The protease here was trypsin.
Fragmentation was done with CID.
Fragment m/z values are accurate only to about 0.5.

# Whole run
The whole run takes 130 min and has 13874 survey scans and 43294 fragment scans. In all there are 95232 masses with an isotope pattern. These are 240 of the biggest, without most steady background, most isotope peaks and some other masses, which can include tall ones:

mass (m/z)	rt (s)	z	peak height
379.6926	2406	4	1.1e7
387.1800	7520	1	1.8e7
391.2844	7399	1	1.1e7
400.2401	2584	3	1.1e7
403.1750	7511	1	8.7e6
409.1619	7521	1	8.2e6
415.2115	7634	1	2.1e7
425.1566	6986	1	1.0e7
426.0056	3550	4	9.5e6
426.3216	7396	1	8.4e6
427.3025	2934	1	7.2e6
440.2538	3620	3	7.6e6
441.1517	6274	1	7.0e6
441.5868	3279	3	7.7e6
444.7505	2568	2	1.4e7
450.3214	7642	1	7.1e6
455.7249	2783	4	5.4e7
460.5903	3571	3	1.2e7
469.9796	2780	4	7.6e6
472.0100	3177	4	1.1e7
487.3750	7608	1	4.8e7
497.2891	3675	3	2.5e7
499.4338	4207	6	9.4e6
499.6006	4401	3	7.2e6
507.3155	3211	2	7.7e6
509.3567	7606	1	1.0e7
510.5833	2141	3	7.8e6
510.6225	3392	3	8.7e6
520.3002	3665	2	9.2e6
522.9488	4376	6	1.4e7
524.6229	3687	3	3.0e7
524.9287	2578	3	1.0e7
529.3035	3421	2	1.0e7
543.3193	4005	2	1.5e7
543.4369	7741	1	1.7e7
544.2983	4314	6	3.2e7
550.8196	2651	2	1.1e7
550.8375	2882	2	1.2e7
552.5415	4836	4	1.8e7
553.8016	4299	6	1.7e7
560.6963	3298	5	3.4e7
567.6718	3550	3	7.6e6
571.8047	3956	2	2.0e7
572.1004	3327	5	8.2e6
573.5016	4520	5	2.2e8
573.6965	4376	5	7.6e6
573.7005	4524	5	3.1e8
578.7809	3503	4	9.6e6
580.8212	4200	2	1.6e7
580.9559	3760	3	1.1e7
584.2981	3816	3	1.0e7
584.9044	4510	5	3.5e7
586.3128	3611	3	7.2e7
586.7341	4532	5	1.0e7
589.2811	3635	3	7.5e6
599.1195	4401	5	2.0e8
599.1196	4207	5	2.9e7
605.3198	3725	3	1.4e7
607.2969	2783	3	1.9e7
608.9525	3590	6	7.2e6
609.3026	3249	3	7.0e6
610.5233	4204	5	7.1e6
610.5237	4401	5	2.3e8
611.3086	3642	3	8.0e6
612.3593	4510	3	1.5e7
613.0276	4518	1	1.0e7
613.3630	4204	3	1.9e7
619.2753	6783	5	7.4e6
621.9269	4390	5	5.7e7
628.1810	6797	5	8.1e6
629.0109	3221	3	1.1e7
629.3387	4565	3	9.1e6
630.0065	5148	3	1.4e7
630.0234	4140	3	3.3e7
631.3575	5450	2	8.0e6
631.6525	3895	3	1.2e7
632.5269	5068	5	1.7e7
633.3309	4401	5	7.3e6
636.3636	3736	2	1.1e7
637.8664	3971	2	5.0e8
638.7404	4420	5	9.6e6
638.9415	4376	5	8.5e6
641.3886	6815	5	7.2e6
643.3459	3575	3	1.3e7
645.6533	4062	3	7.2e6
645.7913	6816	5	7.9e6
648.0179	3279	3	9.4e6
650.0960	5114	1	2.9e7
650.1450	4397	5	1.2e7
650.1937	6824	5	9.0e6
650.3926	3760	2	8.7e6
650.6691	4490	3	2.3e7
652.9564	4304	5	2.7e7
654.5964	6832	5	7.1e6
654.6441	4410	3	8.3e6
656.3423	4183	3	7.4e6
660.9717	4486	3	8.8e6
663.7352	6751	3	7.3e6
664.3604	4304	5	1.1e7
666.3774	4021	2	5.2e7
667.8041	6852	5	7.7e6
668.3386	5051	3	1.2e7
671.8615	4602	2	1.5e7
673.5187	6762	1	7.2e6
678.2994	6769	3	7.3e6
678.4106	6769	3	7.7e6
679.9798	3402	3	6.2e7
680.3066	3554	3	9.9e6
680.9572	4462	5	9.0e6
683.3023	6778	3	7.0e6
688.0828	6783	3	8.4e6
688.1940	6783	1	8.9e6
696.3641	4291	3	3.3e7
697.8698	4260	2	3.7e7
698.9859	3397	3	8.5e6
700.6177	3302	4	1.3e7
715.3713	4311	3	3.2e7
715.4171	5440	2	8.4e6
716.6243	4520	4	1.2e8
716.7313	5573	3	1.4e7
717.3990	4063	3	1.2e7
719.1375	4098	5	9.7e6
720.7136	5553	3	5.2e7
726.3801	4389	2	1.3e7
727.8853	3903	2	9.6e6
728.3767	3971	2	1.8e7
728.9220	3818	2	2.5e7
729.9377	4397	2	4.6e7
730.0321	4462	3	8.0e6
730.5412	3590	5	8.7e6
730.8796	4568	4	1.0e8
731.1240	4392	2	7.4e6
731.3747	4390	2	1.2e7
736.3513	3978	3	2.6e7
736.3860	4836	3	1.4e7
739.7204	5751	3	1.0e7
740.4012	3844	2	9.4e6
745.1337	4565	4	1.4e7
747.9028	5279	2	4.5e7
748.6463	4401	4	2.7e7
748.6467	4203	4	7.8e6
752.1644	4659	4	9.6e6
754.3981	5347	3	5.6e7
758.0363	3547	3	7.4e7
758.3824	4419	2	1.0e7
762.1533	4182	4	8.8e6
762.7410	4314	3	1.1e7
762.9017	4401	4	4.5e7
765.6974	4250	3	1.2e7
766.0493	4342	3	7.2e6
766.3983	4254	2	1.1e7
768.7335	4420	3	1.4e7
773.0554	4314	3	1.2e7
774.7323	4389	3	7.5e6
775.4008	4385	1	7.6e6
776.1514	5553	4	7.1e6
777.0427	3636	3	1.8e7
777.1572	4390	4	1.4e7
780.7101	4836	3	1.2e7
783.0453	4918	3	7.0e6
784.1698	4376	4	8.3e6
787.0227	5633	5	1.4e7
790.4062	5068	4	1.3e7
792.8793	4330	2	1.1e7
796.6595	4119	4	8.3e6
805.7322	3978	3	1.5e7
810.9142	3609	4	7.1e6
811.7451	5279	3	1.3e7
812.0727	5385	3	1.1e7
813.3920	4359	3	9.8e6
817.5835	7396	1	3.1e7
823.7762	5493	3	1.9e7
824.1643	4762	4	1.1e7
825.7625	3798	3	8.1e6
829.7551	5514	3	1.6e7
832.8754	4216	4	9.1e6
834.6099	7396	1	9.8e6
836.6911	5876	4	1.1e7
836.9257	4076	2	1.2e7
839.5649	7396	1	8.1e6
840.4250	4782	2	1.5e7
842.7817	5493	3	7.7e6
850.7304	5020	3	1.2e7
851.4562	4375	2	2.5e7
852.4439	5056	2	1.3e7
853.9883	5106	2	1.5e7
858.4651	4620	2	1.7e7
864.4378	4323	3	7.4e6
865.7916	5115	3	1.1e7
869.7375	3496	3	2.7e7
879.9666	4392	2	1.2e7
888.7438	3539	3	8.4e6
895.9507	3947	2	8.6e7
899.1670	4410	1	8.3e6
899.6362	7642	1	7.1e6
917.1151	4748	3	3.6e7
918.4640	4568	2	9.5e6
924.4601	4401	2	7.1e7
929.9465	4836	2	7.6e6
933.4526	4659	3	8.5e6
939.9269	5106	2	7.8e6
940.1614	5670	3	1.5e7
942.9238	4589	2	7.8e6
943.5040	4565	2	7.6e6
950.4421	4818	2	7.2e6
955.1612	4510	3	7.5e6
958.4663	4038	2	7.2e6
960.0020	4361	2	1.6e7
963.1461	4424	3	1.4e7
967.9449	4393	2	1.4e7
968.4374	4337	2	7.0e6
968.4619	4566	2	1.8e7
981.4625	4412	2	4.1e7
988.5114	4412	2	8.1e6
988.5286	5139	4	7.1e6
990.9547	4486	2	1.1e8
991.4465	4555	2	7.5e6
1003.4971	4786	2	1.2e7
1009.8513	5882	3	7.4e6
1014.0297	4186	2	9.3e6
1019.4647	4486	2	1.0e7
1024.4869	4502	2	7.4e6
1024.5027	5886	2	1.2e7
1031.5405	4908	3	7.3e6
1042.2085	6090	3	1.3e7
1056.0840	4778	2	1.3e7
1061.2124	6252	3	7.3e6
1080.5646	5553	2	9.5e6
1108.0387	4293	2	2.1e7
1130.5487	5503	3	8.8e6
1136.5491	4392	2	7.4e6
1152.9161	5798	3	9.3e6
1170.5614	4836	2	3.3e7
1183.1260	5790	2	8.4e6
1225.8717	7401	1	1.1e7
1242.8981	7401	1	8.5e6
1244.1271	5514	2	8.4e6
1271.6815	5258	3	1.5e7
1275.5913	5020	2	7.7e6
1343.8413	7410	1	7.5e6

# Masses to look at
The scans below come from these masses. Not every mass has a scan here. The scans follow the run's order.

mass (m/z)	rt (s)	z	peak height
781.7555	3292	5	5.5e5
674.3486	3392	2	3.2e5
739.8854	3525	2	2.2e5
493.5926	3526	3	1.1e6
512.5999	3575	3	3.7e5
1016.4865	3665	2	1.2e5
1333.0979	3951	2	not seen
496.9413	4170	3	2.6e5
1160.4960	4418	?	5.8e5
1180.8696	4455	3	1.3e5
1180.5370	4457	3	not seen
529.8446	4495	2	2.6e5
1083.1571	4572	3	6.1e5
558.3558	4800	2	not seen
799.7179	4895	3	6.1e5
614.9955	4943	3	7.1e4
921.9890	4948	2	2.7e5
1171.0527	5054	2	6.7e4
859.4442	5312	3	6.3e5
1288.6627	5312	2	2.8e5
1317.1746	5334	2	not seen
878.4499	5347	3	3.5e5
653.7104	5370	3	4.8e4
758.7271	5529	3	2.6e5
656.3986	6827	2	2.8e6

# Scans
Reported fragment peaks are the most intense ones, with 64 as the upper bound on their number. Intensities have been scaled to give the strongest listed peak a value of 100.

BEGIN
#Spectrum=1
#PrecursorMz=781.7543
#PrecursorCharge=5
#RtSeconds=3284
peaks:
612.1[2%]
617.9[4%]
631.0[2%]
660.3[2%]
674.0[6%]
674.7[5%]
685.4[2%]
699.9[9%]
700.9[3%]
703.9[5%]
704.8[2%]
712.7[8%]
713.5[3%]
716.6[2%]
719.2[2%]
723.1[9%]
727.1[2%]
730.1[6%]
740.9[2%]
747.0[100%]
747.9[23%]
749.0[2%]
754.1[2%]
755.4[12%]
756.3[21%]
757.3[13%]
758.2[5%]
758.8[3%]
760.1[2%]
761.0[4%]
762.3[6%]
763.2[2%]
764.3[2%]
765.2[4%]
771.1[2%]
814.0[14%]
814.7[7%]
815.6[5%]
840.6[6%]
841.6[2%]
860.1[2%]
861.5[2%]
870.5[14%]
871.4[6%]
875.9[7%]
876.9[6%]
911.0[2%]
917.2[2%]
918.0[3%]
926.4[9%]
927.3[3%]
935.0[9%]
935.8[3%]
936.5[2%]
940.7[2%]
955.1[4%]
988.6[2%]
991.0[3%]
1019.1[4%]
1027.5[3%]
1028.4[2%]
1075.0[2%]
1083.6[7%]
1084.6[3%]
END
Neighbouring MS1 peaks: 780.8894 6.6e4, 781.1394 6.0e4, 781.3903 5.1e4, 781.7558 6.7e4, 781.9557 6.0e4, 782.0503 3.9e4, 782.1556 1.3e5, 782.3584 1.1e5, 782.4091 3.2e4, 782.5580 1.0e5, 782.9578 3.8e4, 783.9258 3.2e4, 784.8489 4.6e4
Ranking:
  HEIDSYDDRFQSADATGQELLDGNHEASEEIREK | 90%
Labelled peaks: 699.9 (y12++), 747.0 (b12++), 814.0 (y14++), 870.5 (y15++ or y24-H2O+++), 926.4 (b16++), 935.0 (y16++)

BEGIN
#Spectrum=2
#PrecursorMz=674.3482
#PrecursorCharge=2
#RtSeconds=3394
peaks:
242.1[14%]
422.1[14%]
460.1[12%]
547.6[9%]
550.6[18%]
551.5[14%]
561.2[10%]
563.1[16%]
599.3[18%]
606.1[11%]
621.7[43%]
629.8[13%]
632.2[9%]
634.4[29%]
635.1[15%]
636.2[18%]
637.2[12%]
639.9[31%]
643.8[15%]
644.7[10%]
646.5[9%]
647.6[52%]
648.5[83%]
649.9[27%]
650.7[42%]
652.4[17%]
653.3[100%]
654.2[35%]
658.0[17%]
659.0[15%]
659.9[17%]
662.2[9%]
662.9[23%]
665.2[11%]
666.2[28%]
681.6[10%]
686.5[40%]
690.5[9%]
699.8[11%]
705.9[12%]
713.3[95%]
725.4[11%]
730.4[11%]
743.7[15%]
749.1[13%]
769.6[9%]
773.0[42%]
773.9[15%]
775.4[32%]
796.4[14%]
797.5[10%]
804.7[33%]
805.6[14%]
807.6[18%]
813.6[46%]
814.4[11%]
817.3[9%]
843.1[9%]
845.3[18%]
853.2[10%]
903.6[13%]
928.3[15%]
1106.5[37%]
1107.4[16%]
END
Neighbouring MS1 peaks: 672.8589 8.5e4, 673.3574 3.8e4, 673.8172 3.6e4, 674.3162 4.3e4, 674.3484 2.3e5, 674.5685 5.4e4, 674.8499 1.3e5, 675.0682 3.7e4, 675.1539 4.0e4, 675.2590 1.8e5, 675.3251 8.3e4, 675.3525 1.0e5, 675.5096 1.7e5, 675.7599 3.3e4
Ranking: unknown

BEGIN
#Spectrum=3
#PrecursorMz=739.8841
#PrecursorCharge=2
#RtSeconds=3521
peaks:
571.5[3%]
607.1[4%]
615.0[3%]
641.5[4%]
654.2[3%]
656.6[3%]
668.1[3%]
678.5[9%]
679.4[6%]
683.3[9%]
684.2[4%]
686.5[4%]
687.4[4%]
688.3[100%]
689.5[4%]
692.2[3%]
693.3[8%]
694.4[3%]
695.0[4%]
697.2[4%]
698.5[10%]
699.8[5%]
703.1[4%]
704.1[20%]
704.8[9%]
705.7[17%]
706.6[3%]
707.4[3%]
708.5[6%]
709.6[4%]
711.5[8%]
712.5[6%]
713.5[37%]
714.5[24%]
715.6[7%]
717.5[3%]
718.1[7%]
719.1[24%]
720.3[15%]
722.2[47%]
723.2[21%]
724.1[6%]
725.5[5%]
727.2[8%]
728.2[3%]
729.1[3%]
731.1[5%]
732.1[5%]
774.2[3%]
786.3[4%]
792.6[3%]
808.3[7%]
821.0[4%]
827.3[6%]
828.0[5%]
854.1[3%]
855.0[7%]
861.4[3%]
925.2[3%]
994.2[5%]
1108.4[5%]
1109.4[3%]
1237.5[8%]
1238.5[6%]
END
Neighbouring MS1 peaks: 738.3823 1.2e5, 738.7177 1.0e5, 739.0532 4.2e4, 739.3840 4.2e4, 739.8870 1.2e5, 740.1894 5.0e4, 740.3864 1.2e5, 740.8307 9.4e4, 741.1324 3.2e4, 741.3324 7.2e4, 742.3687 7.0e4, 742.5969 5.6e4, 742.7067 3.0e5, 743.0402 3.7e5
Ranking:
  LKENWDYLLER | 90%
Labelled peaks: 654.2 (b5-NH3), 683.3 (y10++), 693.3 (y5), 694.4 (y5 13C), 786.3 (b6), 808.3 (y6), 1108.4 (y8), 1109.4 (y8 13C), 1237.5 (y9), 1238.5 (y9 13C)

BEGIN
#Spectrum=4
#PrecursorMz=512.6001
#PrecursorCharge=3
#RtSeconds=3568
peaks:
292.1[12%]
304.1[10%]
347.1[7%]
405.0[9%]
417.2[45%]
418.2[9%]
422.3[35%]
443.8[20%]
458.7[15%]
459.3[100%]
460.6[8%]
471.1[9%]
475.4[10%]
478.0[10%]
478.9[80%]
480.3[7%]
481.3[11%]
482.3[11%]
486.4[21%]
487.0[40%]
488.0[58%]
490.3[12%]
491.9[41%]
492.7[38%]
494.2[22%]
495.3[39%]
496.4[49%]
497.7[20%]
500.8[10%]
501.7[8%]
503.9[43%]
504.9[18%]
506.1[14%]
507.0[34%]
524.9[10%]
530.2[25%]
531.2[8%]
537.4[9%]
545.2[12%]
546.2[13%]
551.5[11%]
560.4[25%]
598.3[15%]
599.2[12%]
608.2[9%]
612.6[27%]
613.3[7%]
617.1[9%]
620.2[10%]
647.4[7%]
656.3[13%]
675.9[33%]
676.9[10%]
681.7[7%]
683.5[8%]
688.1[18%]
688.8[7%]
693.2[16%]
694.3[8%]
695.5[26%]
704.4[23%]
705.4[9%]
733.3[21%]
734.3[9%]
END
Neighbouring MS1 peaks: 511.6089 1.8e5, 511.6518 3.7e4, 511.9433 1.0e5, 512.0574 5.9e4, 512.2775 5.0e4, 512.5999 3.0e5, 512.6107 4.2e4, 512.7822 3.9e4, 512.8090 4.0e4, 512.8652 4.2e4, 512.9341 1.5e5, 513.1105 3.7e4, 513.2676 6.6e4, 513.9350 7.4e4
Ranking:
  (+57.02)-LKENWDYLLER | 65%
Labelled peaks: 304.1 (y2), 347.1 (y5++), 405.0 (y6++), 417.2 (y3), 418.2 (y3 13C), 422.3 (b6++), 503.9 (b7++), 530.2 (y4), 531.2 (y4 13C), 560.4 (b8++), 617.1 (b9++), 681.7 (b10++), 683.5 (y10++)

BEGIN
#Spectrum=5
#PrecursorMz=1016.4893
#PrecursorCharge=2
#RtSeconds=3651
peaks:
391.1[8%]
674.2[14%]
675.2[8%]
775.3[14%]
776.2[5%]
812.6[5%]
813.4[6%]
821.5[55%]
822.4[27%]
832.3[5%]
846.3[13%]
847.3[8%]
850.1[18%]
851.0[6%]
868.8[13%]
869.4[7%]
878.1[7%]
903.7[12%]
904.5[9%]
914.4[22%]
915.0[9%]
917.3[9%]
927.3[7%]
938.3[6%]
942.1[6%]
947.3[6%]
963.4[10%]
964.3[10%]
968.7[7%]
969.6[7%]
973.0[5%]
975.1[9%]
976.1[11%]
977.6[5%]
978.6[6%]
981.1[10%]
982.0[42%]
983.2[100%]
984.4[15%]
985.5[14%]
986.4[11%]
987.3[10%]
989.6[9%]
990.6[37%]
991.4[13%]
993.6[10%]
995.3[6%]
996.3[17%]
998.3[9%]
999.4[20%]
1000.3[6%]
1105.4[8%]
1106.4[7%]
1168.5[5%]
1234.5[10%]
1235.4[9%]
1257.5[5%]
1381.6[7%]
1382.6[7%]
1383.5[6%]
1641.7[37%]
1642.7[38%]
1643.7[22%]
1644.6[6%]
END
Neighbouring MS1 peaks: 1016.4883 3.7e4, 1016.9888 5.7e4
Ranking:
  (+57.02)-YGIPYFETSAATGQNVEK | 70%
Labelled peaks: 391.1 (b3), 674.2 (y6), 675.2 (y6 13C), 775.3 (y7), 776.2 (y7 13C), 821.5 (y15++), 846.3 (y8), 847.3 (y8 13C), 868.8 (y16-H2O++), 878.1 (y16++), 917.3 (y9), 927.3 (b7), 1105.4 (y11), 1168.5 (b10-H2O), 1234.5 (y12), 1235.4 (y12 13C), 1257.5 (b11), 1381.6 (y13), 1382.6 (y13 13C), 1641.7 (y15), 1642.7 (y15 13C)

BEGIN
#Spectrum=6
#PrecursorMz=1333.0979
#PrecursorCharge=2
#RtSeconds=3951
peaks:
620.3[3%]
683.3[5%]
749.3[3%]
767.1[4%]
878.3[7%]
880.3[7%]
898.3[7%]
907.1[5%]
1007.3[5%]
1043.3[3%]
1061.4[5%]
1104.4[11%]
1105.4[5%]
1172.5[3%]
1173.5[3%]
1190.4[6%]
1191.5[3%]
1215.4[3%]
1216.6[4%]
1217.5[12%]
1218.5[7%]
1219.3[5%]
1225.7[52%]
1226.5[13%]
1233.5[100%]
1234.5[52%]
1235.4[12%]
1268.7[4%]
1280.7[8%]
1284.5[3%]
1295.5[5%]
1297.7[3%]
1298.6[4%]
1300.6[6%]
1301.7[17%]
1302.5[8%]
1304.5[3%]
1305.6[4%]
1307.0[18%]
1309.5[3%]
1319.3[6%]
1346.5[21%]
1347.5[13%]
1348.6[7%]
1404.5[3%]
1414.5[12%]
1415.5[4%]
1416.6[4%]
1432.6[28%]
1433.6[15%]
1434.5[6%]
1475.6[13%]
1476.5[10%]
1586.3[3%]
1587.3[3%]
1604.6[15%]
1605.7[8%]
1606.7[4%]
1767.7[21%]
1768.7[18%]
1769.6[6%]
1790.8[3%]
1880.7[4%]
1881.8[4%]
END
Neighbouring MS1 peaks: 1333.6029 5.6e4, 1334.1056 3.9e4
Ranking:
  SQPIDDEIYEELPEEEEDTASVK | 99%
Labelled peaks: 620.3 (y6), 749.3 (y7), 878.3 (y8), 880.3 (b8-H2O), 898.3 (b8), 1007.3 (y9), 1043.3 (b9-H2O), 1061.4 (b9), 1172.5 (b10-H2O), 1190.4 (b10), 1191.5 (b10 13C), 1215.4 (y11-H2O), 1225.7 (y21++), 1233.5 (y11), 1234.5 (y11 13C), 1280.7 (y22-H2O++), 1346.5 (y12), 1347.5 (y12 13C), 1414.5 (b12-H2O), 1432.6 (b12), 1433.6 (b12 13C), 1475.6 (y13), 1476.5 (y13 13C), 1604.6 (y14), 1605.7 (y14 13C), 1767.7 (y15), 1768.7 (y15 13C), 1880.7 (y16), 1881.8 (y16 13C)

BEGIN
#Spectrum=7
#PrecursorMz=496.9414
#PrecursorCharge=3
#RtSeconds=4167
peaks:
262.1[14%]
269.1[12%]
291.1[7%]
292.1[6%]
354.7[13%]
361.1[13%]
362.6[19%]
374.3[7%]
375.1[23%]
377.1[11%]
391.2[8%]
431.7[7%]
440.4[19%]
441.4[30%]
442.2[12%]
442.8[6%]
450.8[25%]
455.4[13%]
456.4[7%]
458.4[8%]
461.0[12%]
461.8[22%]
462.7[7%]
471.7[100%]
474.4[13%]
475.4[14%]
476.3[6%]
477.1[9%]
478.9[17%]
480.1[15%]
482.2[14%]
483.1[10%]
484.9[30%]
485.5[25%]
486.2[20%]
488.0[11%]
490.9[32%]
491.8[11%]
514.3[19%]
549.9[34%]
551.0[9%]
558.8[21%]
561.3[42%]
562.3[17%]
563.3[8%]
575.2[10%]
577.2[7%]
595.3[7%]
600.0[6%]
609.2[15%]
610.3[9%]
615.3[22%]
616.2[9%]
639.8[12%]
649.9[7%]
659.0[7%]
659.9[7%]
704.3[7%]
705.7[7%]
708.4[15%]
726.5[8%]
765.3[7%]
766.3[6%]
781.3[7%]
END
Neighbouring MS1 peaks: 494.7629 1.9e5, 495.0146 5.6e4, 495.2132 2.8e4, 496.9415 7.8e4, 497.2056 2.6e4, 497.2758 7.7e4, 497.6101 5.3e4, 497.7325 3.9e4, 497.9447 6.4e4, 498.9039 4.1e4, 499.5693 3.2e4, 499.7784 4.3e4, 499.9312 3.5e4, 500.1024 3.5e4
Ranking:
  YKGIFN(+0.98)GFSITLK | 90%
Labelled peaks: 354.7 (y6++), 361.1 (y3), 362.6 (b6++), 391.2 (b7++), 474.4 (y4), 490.9 (prec-H2O+++), 514.3 (y9++), 561.3 (y5), 562.3 (y5 13C), 609.2 (b5), 615.3 (b11++), 708.4 (y6), 765.3 (y7), 781.3 (b7)

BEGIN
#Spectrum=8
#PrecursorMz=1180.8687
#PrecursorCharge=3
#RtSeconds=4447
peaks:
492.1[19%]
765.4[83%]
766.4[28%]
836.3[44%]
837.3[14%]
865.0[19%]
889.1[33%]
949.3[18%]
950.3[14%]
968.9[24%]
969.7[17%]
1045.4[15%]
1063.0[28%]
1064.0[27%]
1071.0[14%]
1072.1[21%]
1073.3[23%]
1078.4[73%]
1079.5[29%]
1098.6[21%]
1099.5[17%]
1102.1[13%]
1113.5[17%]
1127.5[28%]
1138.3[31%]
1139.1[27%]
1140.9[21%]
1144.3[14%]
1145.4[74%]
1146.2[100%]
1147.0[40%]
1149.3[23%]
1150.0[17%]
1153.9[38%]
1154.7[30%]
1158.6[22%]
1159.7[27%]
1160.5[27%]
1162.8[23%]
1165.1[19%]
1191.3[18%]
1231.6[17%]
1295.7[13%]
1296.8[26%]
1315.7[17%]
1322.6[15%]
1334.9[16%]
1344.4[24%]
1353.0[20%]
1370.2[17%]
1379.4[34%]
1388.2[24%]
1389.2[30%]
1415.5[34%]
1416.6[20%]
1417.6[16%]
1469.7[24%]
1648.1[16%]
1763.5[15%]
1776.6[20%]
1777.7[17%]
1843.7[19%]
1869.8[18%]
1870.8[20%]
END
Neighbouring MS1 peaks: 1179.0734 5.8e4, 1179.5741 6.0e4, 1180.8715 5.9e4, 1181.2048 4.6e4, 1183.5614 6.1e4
Ranking:
  YLSNAYAREEFASTC(+57.02)PDDEEIELAYEQVAR via the M+1 peak | 85%
Labelled peaks: 765.4 (y6), 766.4 (y6 13C), 836.3 (y7), 837.3 (y7 13C), 889.1 (y15++), 949.3 (y8), 968.9 (y16++), 1063.0 (y18++), 1078.4 (y9), 1079.5 (y9 13C), 1098.6 (y19++), 1231.6 (b21++), 1353.0 (b23++), 1370.2 (y23-H2O++), 1379.4 (y23++), 1388.2 (b24++), 1415.5 (b12), 1416.6 (b12 13C), 1469.7 (b25++), 1648.1 (b28++), 1763.5 (b15), 1776.6 (y15), 1777.7 (y15 13C), 1843.7 (b16-NH3)

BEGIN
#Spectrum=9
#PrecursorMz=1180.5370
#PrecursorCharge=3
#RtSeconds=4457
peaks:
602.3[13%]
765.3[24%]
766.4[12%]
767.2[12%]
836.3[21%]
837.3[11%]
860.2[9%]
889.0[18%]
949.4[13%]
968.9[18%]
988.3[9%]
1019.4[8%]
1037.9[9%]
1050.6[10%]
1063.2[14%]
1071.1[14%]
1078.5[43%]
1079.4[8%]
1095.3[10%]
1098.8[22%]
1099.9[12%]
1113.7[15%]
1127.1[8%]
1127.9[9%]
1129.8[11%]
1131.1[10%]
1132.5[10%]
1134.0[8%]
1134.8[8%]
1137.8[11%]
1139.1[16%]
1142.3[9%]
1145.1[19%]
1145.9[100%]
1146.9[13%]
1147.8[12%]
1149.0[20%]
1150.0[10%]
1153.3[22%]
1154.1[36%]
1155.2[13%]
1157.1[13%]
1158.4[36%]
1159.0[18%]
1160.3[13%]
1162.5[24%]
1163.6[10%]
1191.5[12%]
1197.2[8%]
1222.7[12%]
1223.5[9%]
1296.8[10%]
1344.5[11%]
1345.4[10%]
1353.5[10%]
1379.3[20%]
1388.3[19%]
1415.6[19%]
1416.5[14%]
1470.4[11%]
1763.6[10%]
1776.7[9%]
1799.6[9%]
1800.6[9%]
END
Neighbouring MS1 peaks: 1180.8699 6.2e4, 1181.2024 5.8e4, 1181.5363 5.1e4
Ranking:
  YLSNAYAREEFASTC(+57.02)PDDEEIELAYEQVAR | 90%
Labelled peaks: 602.3 (y5), 765.3 (y6), 766.4 (y6 13C), 836.3 (y7), 837.3 (y7 13C), 889.0 (y15++), 949.4 (y8), 968.9 (y16++), 988.3 (b17++), 1019.4 (y17++), 1063.2 (y18++), 1078.5 (y9), 1079.4 (y9 13C), 1098.8 (y19++), 1191.5 (y10), 1222.7 (b21-H2O++), 1344.5 (b11), 1345.4 (b11 13C), 1379.3 (y23++ or b24-H2O++), 1388.3 (b24++), 1415.6 (b12), 1416.5 (b12 13C), 1763.6 (b15), 1776.7 (y15)

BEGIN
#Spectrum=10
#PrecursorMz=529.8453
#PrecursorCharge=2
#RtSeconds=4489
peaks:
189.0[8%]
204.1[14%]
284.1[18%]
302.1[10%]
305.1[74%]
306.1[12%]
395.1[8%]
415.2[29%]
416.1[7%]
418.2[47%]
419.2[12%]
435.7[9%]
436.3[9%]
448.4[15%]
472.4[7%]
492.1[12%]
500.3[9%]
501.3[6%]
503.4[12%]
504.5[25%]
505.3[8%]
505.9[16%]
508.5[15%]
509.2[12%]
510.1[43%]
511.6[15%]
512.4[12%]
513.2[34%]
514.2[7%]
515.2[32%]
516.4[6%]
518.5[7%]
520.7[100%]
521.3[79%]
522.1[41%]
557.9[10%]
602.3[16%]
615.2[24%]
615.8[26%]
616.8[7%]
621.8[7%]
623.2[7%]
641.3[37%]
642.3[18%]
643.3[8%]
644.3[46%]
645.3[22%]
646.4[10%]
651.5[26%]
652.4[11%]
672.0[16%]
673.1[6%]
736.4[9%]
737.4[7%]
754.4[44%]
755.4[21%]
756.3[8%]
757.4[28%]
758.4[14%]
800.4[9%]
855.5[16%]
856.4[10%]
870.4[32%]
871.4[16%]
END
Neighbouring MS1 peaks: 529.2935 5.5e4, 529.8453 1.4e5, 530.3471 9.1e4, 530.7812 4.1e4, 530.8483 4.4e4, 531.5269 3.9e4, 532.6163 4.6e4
Ranking:
  STLLLLLTGK | 99%
Labelled peaks: 189.0 (b2), 204.1 (y2), 284.1 (b3-H2O), 302.1 (b3), 305.1 (y3), 415.2 (b4), 416.1 (b4 13C), 418.2 (y4), 419.2 (y4 13C), 435.7 (y8++), 520.7 (prec-H2O++), 623.2 (b6-H2O), 641.3 (b6), 642.3 (b6 13C), 644.3 (y6), 645.3 (y6 13C), 736.4 (b7-H2O), 754.4 (b7), 755.4 (b7 13C), 757.4 (y7), 758.4 (y7 13C), 855.5 (b8), 856.4 (b8 13C), 870.4 (y8), 871.4 (y8 13C)

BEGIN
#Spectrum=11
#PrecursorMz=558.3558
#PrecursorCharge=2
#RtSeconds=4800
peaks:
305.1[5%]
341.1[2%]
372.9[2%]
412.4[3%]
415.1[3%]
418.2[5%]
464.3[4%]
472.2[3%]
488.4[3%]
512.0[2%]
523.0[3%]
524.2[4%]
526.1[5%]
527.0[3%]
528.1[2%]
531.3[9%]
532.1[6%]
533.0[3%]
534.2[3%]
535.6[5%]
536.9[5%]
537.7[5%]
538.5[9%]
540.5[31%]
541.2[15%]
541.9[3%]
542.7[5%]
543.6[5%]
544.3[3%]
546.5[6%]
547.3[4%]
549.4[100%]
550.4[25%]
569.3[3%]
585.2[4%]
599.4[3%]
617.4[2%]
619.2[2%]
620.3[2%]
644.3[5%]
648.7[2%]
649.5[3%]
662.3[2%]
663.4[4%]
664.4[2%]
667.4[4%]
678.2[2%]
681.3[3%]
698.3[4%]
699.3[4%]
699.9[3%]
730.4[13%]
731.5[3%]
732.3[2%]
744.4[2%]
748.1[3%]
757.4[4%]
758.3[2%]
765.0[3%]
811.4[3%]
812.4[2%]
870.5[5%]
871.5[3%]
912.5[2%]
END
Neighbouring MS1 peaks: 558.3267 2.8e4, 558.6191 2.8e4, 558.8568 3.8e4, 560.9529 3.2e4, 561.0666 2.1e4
Compared with scan 10, this peptide measures about 57.02 Da heavier. Recurring here: that scan's y3, y4, y6, y7 and y8. Shifted by that mass: that scan's b4 to 472.2, b7 to 811.4, b8 to 912.5.
Ranking:
  (+57.02)-STLLLLLTGK | 70%
Labelled peaks: 305.1 (y3), 341.1 (b3-H2O), 418.2 (y4), 472.2 (b4), 531.3 (y5), 549.4 (prec-H2O++), 585.2 (b5), 644.3 (y6), 757.4 (y7), 758.3 (y7 13C), 811.4 (b7), 870.5 (y8), 871.5 (y8 13C), 912.5 (b8)

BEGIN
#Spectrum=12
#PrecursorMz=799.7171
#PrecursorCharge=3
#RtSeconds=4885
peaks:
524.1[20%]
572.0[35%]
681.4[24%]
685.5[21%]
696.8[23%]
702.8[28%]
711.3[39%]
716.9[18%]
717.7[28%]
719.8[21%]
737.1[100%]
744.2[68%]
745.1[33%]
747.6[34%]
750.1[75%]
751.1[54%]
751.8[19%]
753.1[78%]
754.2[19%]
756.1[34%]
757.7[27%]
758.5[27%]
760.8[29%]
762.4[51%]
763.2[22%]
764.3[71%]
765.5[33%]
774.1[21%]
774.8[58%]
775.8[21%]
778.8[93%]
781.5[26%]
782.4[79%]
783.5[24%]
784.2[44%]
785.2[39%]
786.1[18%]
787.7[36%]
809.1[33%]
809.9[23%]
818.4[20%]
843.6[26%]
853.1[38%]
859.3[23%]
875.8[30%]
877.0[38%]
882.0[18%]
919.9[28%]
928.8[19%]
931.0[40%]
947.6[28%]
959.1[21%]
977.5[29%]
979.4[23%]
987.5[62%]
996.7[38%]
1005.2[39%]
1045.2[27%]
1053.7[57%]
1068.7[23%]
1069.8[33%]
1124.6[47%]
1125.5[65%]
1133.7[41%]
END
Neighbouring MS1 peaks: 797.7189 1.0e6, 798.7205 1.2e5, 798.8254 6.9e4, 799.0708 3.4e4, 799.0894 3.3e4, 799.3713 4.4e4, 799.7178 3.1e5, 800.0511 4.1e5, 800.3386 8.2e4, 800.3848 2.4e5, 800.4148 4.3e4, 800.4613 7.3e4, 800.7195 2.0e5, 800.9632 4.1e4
Ranking:
  (+57.02)-EENVGLHQTLDQTLNELNC(+57.02)I | 30%
Labelled peaks: 681.4 (b6-H2O), 711.3 (b12++), 762.4 (y6), 763.2 (y6 13C), 818.4 (b14++ or b7-H2O), 996.7 (b17++), 1053.7 (b18++), 1133.7 (b19++)

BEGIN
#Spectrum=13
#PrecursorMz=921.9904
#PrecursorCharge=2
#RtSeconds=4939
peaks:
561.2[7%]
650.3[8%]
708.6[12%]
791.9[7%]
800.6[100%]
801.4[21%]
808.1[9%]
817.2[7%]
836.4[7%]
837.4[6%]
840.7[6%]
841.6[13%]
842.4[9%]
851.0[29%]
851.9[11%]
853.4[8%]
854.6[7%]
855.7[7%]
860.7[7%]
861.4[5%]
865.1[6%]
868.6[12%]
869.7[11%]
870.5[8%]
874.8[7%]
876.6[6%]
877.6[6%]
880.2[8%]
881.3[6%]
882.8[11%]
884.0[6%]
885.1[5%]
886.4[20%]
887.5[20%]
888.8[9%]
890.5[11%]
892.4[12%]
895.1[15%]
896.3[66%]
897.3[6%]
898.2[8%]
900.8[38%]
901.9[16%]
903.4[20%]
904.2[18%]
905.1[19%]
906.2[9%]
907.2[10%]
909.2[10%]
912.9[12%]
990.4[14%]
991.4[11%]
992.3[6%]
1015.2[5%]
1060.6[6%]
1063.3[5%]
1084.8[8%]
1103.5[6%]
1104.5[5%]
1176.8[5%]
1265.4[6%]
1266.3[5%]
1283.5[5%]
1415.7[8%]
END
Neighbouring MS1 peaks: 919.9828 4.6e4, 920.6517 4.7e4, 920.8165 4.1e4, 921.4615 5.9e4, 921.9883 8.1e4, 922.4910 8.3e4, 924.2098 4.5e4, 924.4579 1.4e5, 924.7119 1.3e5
Ranking:
  AATPSPSGAIGGLLEQFAR | 90%
Labelled peaks: 650.3 (y5), 708.6 (y14++), 800.6 (y16++), 851.0 (y17++), 853.4 (b10), 876.6 (y7), 886.4 (y18++), 892.4 (b11-H2O), 912.9 (prec-H2O++), 990.4 (y9), 991.4 (y9 13C), 1415.7 (y14)

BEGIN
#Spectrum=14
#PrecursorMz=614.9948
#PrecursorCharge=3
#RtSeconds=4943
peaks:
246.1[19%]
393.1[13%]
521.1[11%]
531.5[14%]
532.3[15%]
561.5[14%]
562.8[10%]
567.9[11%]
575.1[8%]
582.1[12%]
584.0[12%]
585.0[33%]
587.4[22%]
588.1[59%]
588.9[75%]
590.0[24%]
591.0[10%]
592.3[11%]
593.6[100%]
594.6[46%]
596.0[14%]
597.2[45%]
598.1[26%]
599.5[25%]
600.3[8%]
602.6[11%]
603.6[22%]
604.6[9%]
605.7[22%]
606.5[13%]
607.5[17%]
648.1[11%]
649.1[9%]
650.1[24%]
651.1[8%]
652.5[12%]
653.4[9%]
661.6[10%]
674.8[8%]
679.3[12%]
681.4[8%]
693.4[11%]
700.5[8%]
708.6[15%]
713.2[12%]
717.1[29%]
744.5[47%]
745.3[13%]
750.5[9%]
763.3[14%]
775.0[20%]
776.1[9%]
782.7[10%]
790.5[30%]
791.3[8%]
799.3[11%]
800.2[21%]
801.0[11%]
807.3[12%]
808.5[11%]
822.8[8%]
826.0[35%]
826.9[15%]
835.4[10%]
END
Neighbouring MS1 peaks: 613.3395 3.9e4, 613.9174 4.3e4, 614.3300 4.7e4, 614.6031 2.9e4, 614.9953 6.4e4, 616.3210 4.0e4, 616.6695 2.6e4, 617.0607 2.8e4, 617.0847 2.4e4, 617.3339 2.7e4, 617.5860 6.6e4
The same neutral mass as scan 13, at another charge and at about the same time. Shared peaks include scan 13's y5, y14++ and y16++.
Ranking:
  AATPSPSGAIGGLLEQFAR | 90%
Labelled peaks: 246.1 (y2), 393.1 (y3), 521.1 (y4), 588.1 (y11++), 597.2 (b14++), 650.1 (y5), 651.1 (y5 13C), 708.6 (y14++), 763.3 (y6), 799.3 (b17++), 800.2 (y16++), 826.0 (b18-H2O++)

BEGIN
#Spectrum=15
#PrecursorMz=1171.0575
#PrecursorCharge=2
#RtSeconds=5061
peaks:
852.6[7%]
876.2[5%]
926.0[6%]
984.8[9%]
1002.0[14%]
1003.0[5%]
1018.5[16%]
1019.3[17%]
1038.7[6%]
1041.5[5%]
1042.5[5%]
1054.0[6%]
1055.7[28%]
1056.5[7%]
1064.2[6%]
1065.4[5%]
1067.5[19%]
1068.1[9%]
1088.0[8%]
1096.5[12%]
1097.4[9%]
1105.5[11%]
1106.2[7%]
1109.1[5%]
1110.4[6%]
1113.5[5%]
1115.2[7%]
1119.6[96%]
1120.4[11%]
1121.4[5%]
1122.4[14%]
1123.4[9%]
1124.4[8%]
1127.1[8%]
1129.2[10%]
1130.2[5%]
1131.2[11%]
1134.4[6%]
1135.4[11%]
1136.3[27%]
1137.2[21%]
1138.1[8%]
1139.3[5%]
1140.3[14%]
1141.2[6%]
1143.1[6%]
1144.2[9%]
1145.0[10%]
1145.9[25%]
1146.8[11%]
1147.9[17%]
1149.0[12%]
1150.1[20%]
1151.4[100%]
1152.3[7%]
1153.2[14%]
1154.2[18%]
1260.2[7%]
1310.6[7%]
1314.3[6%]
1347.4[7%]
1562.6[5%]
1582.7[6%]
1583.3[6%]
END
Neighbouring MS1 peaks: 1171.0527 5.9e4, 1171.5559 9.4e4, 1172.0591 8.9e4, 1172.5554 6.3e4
Ranking:
  EENVGLHQTLDQTLNELN(+0.98)C(+57.02)I | 15%
  EENVGLHQTLDQTLN(+0.98)ELNC(+57.02)I | 10%
  EEN(+0.98)VGLHQTLDQTLNELNC(+57.02)I | 5%
  EENVGLHQ(+0.98)TLDQTLNELNC(+57.02)I | 5%
Labelled peaks for the leading candidate: 876.2 (y7), 1105.5 (y9)

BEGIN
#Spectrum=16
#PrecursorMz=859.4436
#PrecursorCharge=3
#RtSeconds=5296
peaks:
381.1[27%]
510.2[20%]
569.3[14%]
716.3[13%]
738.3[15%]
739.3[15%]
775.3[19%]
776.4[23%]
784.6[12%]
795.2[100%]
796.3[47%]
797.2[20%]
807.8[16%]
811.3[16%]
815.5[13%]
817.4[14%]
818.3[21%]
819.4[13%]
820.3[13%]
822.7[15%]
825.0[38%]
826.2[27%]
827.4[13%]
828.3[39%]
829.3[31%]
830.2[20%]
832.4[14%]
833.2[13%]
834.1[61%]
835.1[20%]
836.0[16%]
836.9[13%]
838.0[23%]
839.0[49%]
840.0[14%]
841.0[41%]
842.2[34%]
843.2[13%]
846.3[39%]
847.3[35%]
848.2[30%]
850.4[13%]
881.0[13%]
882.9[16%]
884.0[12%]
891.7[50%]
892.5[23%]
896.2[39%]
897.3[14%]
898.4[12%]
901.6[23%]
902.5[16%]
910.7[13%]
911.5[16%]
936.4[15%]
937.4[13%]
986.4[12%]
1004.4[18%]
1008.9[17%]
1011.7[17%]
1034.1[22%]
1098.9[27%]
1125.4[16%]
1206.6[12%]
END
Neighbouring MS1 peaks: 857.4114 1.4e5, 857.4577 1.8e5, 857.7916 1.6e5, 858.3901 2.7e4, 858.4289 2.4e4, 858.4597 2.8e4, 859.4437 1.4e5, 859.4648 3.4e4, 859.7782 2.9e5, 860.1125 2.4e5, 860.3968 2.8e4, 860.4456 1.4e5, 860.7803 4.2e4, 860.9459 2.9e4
Ranking:
  LTLVC(+57.02)STAPGPLELDLTGDLESFK | 90%
Labelled peaks: 381.1 (y3), 510.2 (y4), 738.3 (y6), 775.3 (b7), 795.2 (y7), 796.3 (y7 13C), 817.4 (y15++), 818.3 (a8), 828.3 (b8-H2O), 841.0 (b16++), 846.3 (b8), 891.7 (b17++), 896.2 (y8), 897.3 (y8 13C), 901.6 (y17++), 1034.1 (b20++), 1125.4 (y21++), 1206.6 (b23-H2O++)

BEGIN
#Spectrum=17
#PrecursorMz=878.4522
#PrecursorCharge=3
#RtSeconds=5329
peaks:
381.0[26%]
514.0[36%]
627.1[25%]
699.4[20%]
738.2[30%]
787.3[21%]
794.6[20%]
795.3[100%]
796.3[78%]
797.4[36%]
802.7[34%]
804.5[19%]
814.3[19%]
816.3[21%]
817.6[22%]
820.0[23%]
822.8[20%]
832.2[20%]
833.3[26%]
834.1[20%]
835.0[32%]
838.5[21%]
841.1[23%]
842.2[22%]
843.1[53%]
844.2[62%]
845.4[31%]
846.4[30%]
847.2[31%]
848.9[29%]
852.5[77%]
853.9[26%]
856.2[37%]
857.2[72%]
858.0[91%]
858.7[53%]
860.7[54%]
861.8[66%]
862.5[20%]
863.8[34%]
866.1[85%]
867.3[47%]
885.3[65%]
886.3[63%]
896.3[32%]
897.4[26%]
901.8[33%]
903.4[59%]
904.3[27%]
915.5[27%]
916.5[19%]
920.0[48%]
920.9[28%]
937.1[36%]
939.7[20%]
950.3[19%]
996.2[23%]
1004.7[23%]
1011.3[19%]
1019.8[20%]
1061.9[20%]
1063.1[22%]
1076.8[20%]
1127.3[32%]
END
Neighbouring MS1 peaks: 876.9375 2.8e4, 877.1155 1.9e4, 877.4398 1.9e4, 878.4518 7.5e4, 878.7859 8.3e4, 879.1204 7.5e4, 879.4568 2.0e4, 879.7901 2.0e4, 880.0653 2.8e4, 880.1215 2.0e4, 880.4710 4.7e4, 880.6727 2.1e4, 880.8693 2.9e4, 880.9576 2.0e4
Ranking:
  (+57.02)-LTLVC(+57.02)STAPGPLELDLTGDLESFK | 35%
Labelled peaks: 381.0 (y3), 738.2 (y6), 795.3 (y7), 817.6 (y15++), 832.2 (b7), 866.1 (y16++), 896.3 (y8), 901.8 (y17++), 903.4 (b8), 904.3 (b8 13C), 920.0 (b17++), 1127.3 (b21++)

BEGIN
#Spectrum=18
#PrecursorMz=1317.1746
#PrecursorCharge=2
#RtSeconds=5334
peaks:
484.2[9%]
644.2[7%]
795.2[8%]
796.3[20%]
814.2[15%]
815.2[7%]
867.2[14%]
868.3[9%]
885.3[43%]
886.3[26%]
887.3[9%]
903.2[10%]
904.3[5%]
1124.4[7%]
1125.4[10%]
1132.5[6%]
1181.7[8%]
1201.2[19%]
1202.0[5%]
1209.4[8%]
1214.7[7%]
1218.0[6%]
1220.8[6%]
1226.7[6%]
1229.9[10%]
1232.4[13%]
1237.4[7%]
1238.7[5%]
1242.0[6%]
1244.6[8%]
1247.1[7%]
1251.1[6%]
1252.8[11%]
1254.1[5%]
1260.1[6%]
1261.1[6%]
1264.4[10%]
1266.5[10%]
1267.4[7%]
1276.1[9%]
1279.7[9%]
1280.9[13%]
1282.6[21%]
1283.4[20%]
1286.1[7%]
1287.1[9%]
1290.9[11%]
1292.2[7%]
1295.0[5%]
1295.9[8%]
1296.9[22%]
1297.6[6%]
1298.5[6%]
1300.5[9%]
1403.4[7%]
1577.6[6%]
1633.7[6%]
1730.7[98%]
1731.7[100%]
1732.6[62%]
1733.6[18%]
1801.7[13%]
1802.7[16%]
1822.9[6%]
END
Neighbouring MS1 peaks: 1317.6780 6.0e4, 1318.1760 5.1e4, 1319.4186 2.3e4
Relative to scan 16, the neutral mass is about 57.03 Da heavier. The peaks in common include that scan's y7 and y21++. Shifted by that mass: that scan's b8 to 903.2.
Ranking:
  (+57.02)-LTLVC(+57.02)STAPGPLELDLTGDLESFK | 70%
Labelled peaks: 484.2 (b4), 644.2 (b5), 795.2 (y7), 814.2 (b7-H2O), 815.2 (b7-H2O 13C), 885.3 (b8-H2O), 886.3 (b8-H2O 13C), 903.2 (b8), 904.3 (b8 13C), 1124.4 (y10), 1125.4 (y21++), 1181.7 (y22++), 1232.4 (y23++), 1237.4 (y11), 1633.7 (y15), 1730.7 (y16), 1731.7 (y16 13C), 1801.7 (y17), 1802.7 (y17 13C)

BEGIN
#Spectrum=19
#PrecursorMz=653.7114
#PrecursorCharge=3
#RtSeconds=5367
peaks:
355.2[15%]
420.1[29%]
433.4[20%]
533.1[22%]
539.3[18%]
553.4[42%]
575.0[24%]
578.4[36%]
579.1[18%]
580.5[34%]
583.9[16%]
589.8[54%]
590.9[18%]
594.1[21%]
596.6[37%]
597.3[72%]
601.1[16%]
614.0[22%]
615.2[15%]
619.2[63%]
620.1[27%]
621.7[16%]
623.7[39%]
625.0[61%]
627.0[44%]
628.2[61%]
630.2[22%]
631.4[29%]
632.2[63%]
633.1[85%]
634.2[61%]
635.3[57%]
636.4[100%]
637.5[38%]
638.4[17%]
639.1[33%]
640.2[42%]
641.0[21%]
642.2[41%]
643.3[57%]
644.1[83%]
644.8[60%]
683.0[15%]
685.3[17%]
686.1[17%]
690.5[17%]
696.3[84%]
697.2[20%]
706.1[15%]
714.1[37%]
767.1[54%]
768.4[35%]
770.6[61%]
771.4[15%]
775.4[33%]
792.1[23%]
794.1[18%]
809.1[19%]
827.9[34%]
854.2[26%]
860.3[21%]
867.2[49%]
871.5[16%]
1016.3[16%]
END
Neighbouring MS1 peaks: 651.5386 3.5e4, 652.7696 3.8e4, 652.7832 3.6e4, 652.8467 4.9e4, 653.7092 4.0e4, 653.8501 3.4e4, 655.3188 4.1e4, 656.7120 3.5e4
Ranking:
  KLLPVLQEALSAYLDSAK | 99%
Labelled peaks: 355.2 (b3), 420.1 (y4), 533.1 (y5), 553.4 (b10++), 597.3 (b11++), 696.3 (y6), 697.2 (y6 13C), 714.1 (b13++), 770.6 (b14++), 827.9 (b15++), 871.5 (b16++)

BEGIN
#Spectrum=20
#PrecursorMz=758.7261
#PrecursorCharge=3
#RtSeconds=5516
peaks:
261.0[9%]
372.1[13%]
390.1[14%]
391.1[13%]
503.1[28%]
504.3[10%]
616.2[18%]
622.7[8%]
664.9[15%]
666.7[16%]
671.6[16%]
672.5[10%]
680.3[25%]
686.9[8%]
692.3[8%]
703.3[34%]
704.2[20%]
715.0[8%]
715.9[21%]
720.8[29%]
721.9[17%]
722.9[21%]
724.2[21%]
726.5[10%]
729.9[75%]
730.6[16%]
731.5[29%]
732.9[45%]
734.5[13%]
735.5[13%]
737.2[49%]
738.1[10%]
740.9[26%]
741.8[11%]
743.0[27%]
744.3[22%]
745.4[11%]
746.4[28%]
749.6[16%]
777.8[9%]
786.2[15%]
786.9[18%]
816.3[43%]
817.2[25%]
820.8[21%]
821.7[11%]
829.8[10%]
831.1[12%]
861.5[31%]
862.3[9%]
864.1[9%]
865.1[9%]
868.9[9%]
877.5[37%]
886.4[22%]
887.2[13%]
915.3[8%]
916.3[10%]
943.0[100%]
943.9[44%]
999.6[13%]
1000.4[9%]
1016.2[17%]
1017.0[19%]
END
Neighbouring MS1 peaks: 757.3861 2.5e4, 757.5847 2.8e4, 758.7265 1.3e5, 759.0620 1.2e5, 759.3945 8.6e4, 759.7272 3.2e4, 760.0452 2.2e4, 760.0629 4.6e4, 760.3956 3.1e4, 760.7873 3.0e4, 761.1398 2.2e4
Ranking: none found

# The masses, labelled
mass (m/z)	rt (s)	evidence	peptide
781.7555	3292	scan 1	HEIDSYDDRFQSADATGQELLDGNHEASEEIREK
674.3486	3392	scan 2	unassigned
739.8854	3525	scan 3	LKENWDYLLER
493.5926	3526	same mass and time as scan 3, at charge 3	LKENWDYLLER
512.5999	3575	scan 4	(+57.02)-LKENWDYLLER (uncertain)
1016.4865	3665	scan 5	(+57.02)-YGIPYFETSAATGQNVEK (uncertain)
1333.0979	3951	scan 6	SQPIDDEIYEELPEEEEDTASVK
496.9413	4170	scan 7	YKGIFN(+0.98)GFSITLK
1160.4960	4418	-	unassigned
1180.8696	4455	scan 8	YLSNAYAREEFASTC(+57.02)PDDEEIELAYEQVAR via the M+1 peak
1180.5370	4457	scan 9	YLSNAYAREEFASTC(+57.02)PDDEEIELAYEQVAR
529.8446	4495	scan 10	STLLLLLTGK
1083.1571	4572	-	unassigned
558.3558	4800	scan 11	(+57.02)-STLLLLLTGK (uncertain)
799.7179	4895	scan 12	(+57.02)-EENVGLHQTLDQTLNELNC(+57.02)I (only a guess)
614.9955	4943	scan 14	AATPSPSGAIGGLLEQFAR
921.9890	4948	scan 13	AATPSPSGAIGGLLEQFAR
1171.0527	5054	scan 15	EENVGLHQTLDQTLNELN(+0.98)C(+57.02)I (only a guess)
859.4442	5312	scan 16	LTLVC(+57.02)STAPGPLELDLTGDLESFK
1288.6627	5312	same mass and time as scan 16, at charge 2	LTLVC(+57.02)STAPGPLELDLTGDLESFK
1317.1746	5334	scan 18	(+57.02)-LTLVC(+57.02)STAPGPLELDLTGDLESFK (uncertain)
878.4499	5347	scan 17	(+57.02)-LTLVC(+57.02)STAPGPLELDLTGDLESFK (only a guess)
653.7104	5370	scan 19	KLLPVLQEALSAYLDSAK
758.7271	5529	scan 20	unassigned
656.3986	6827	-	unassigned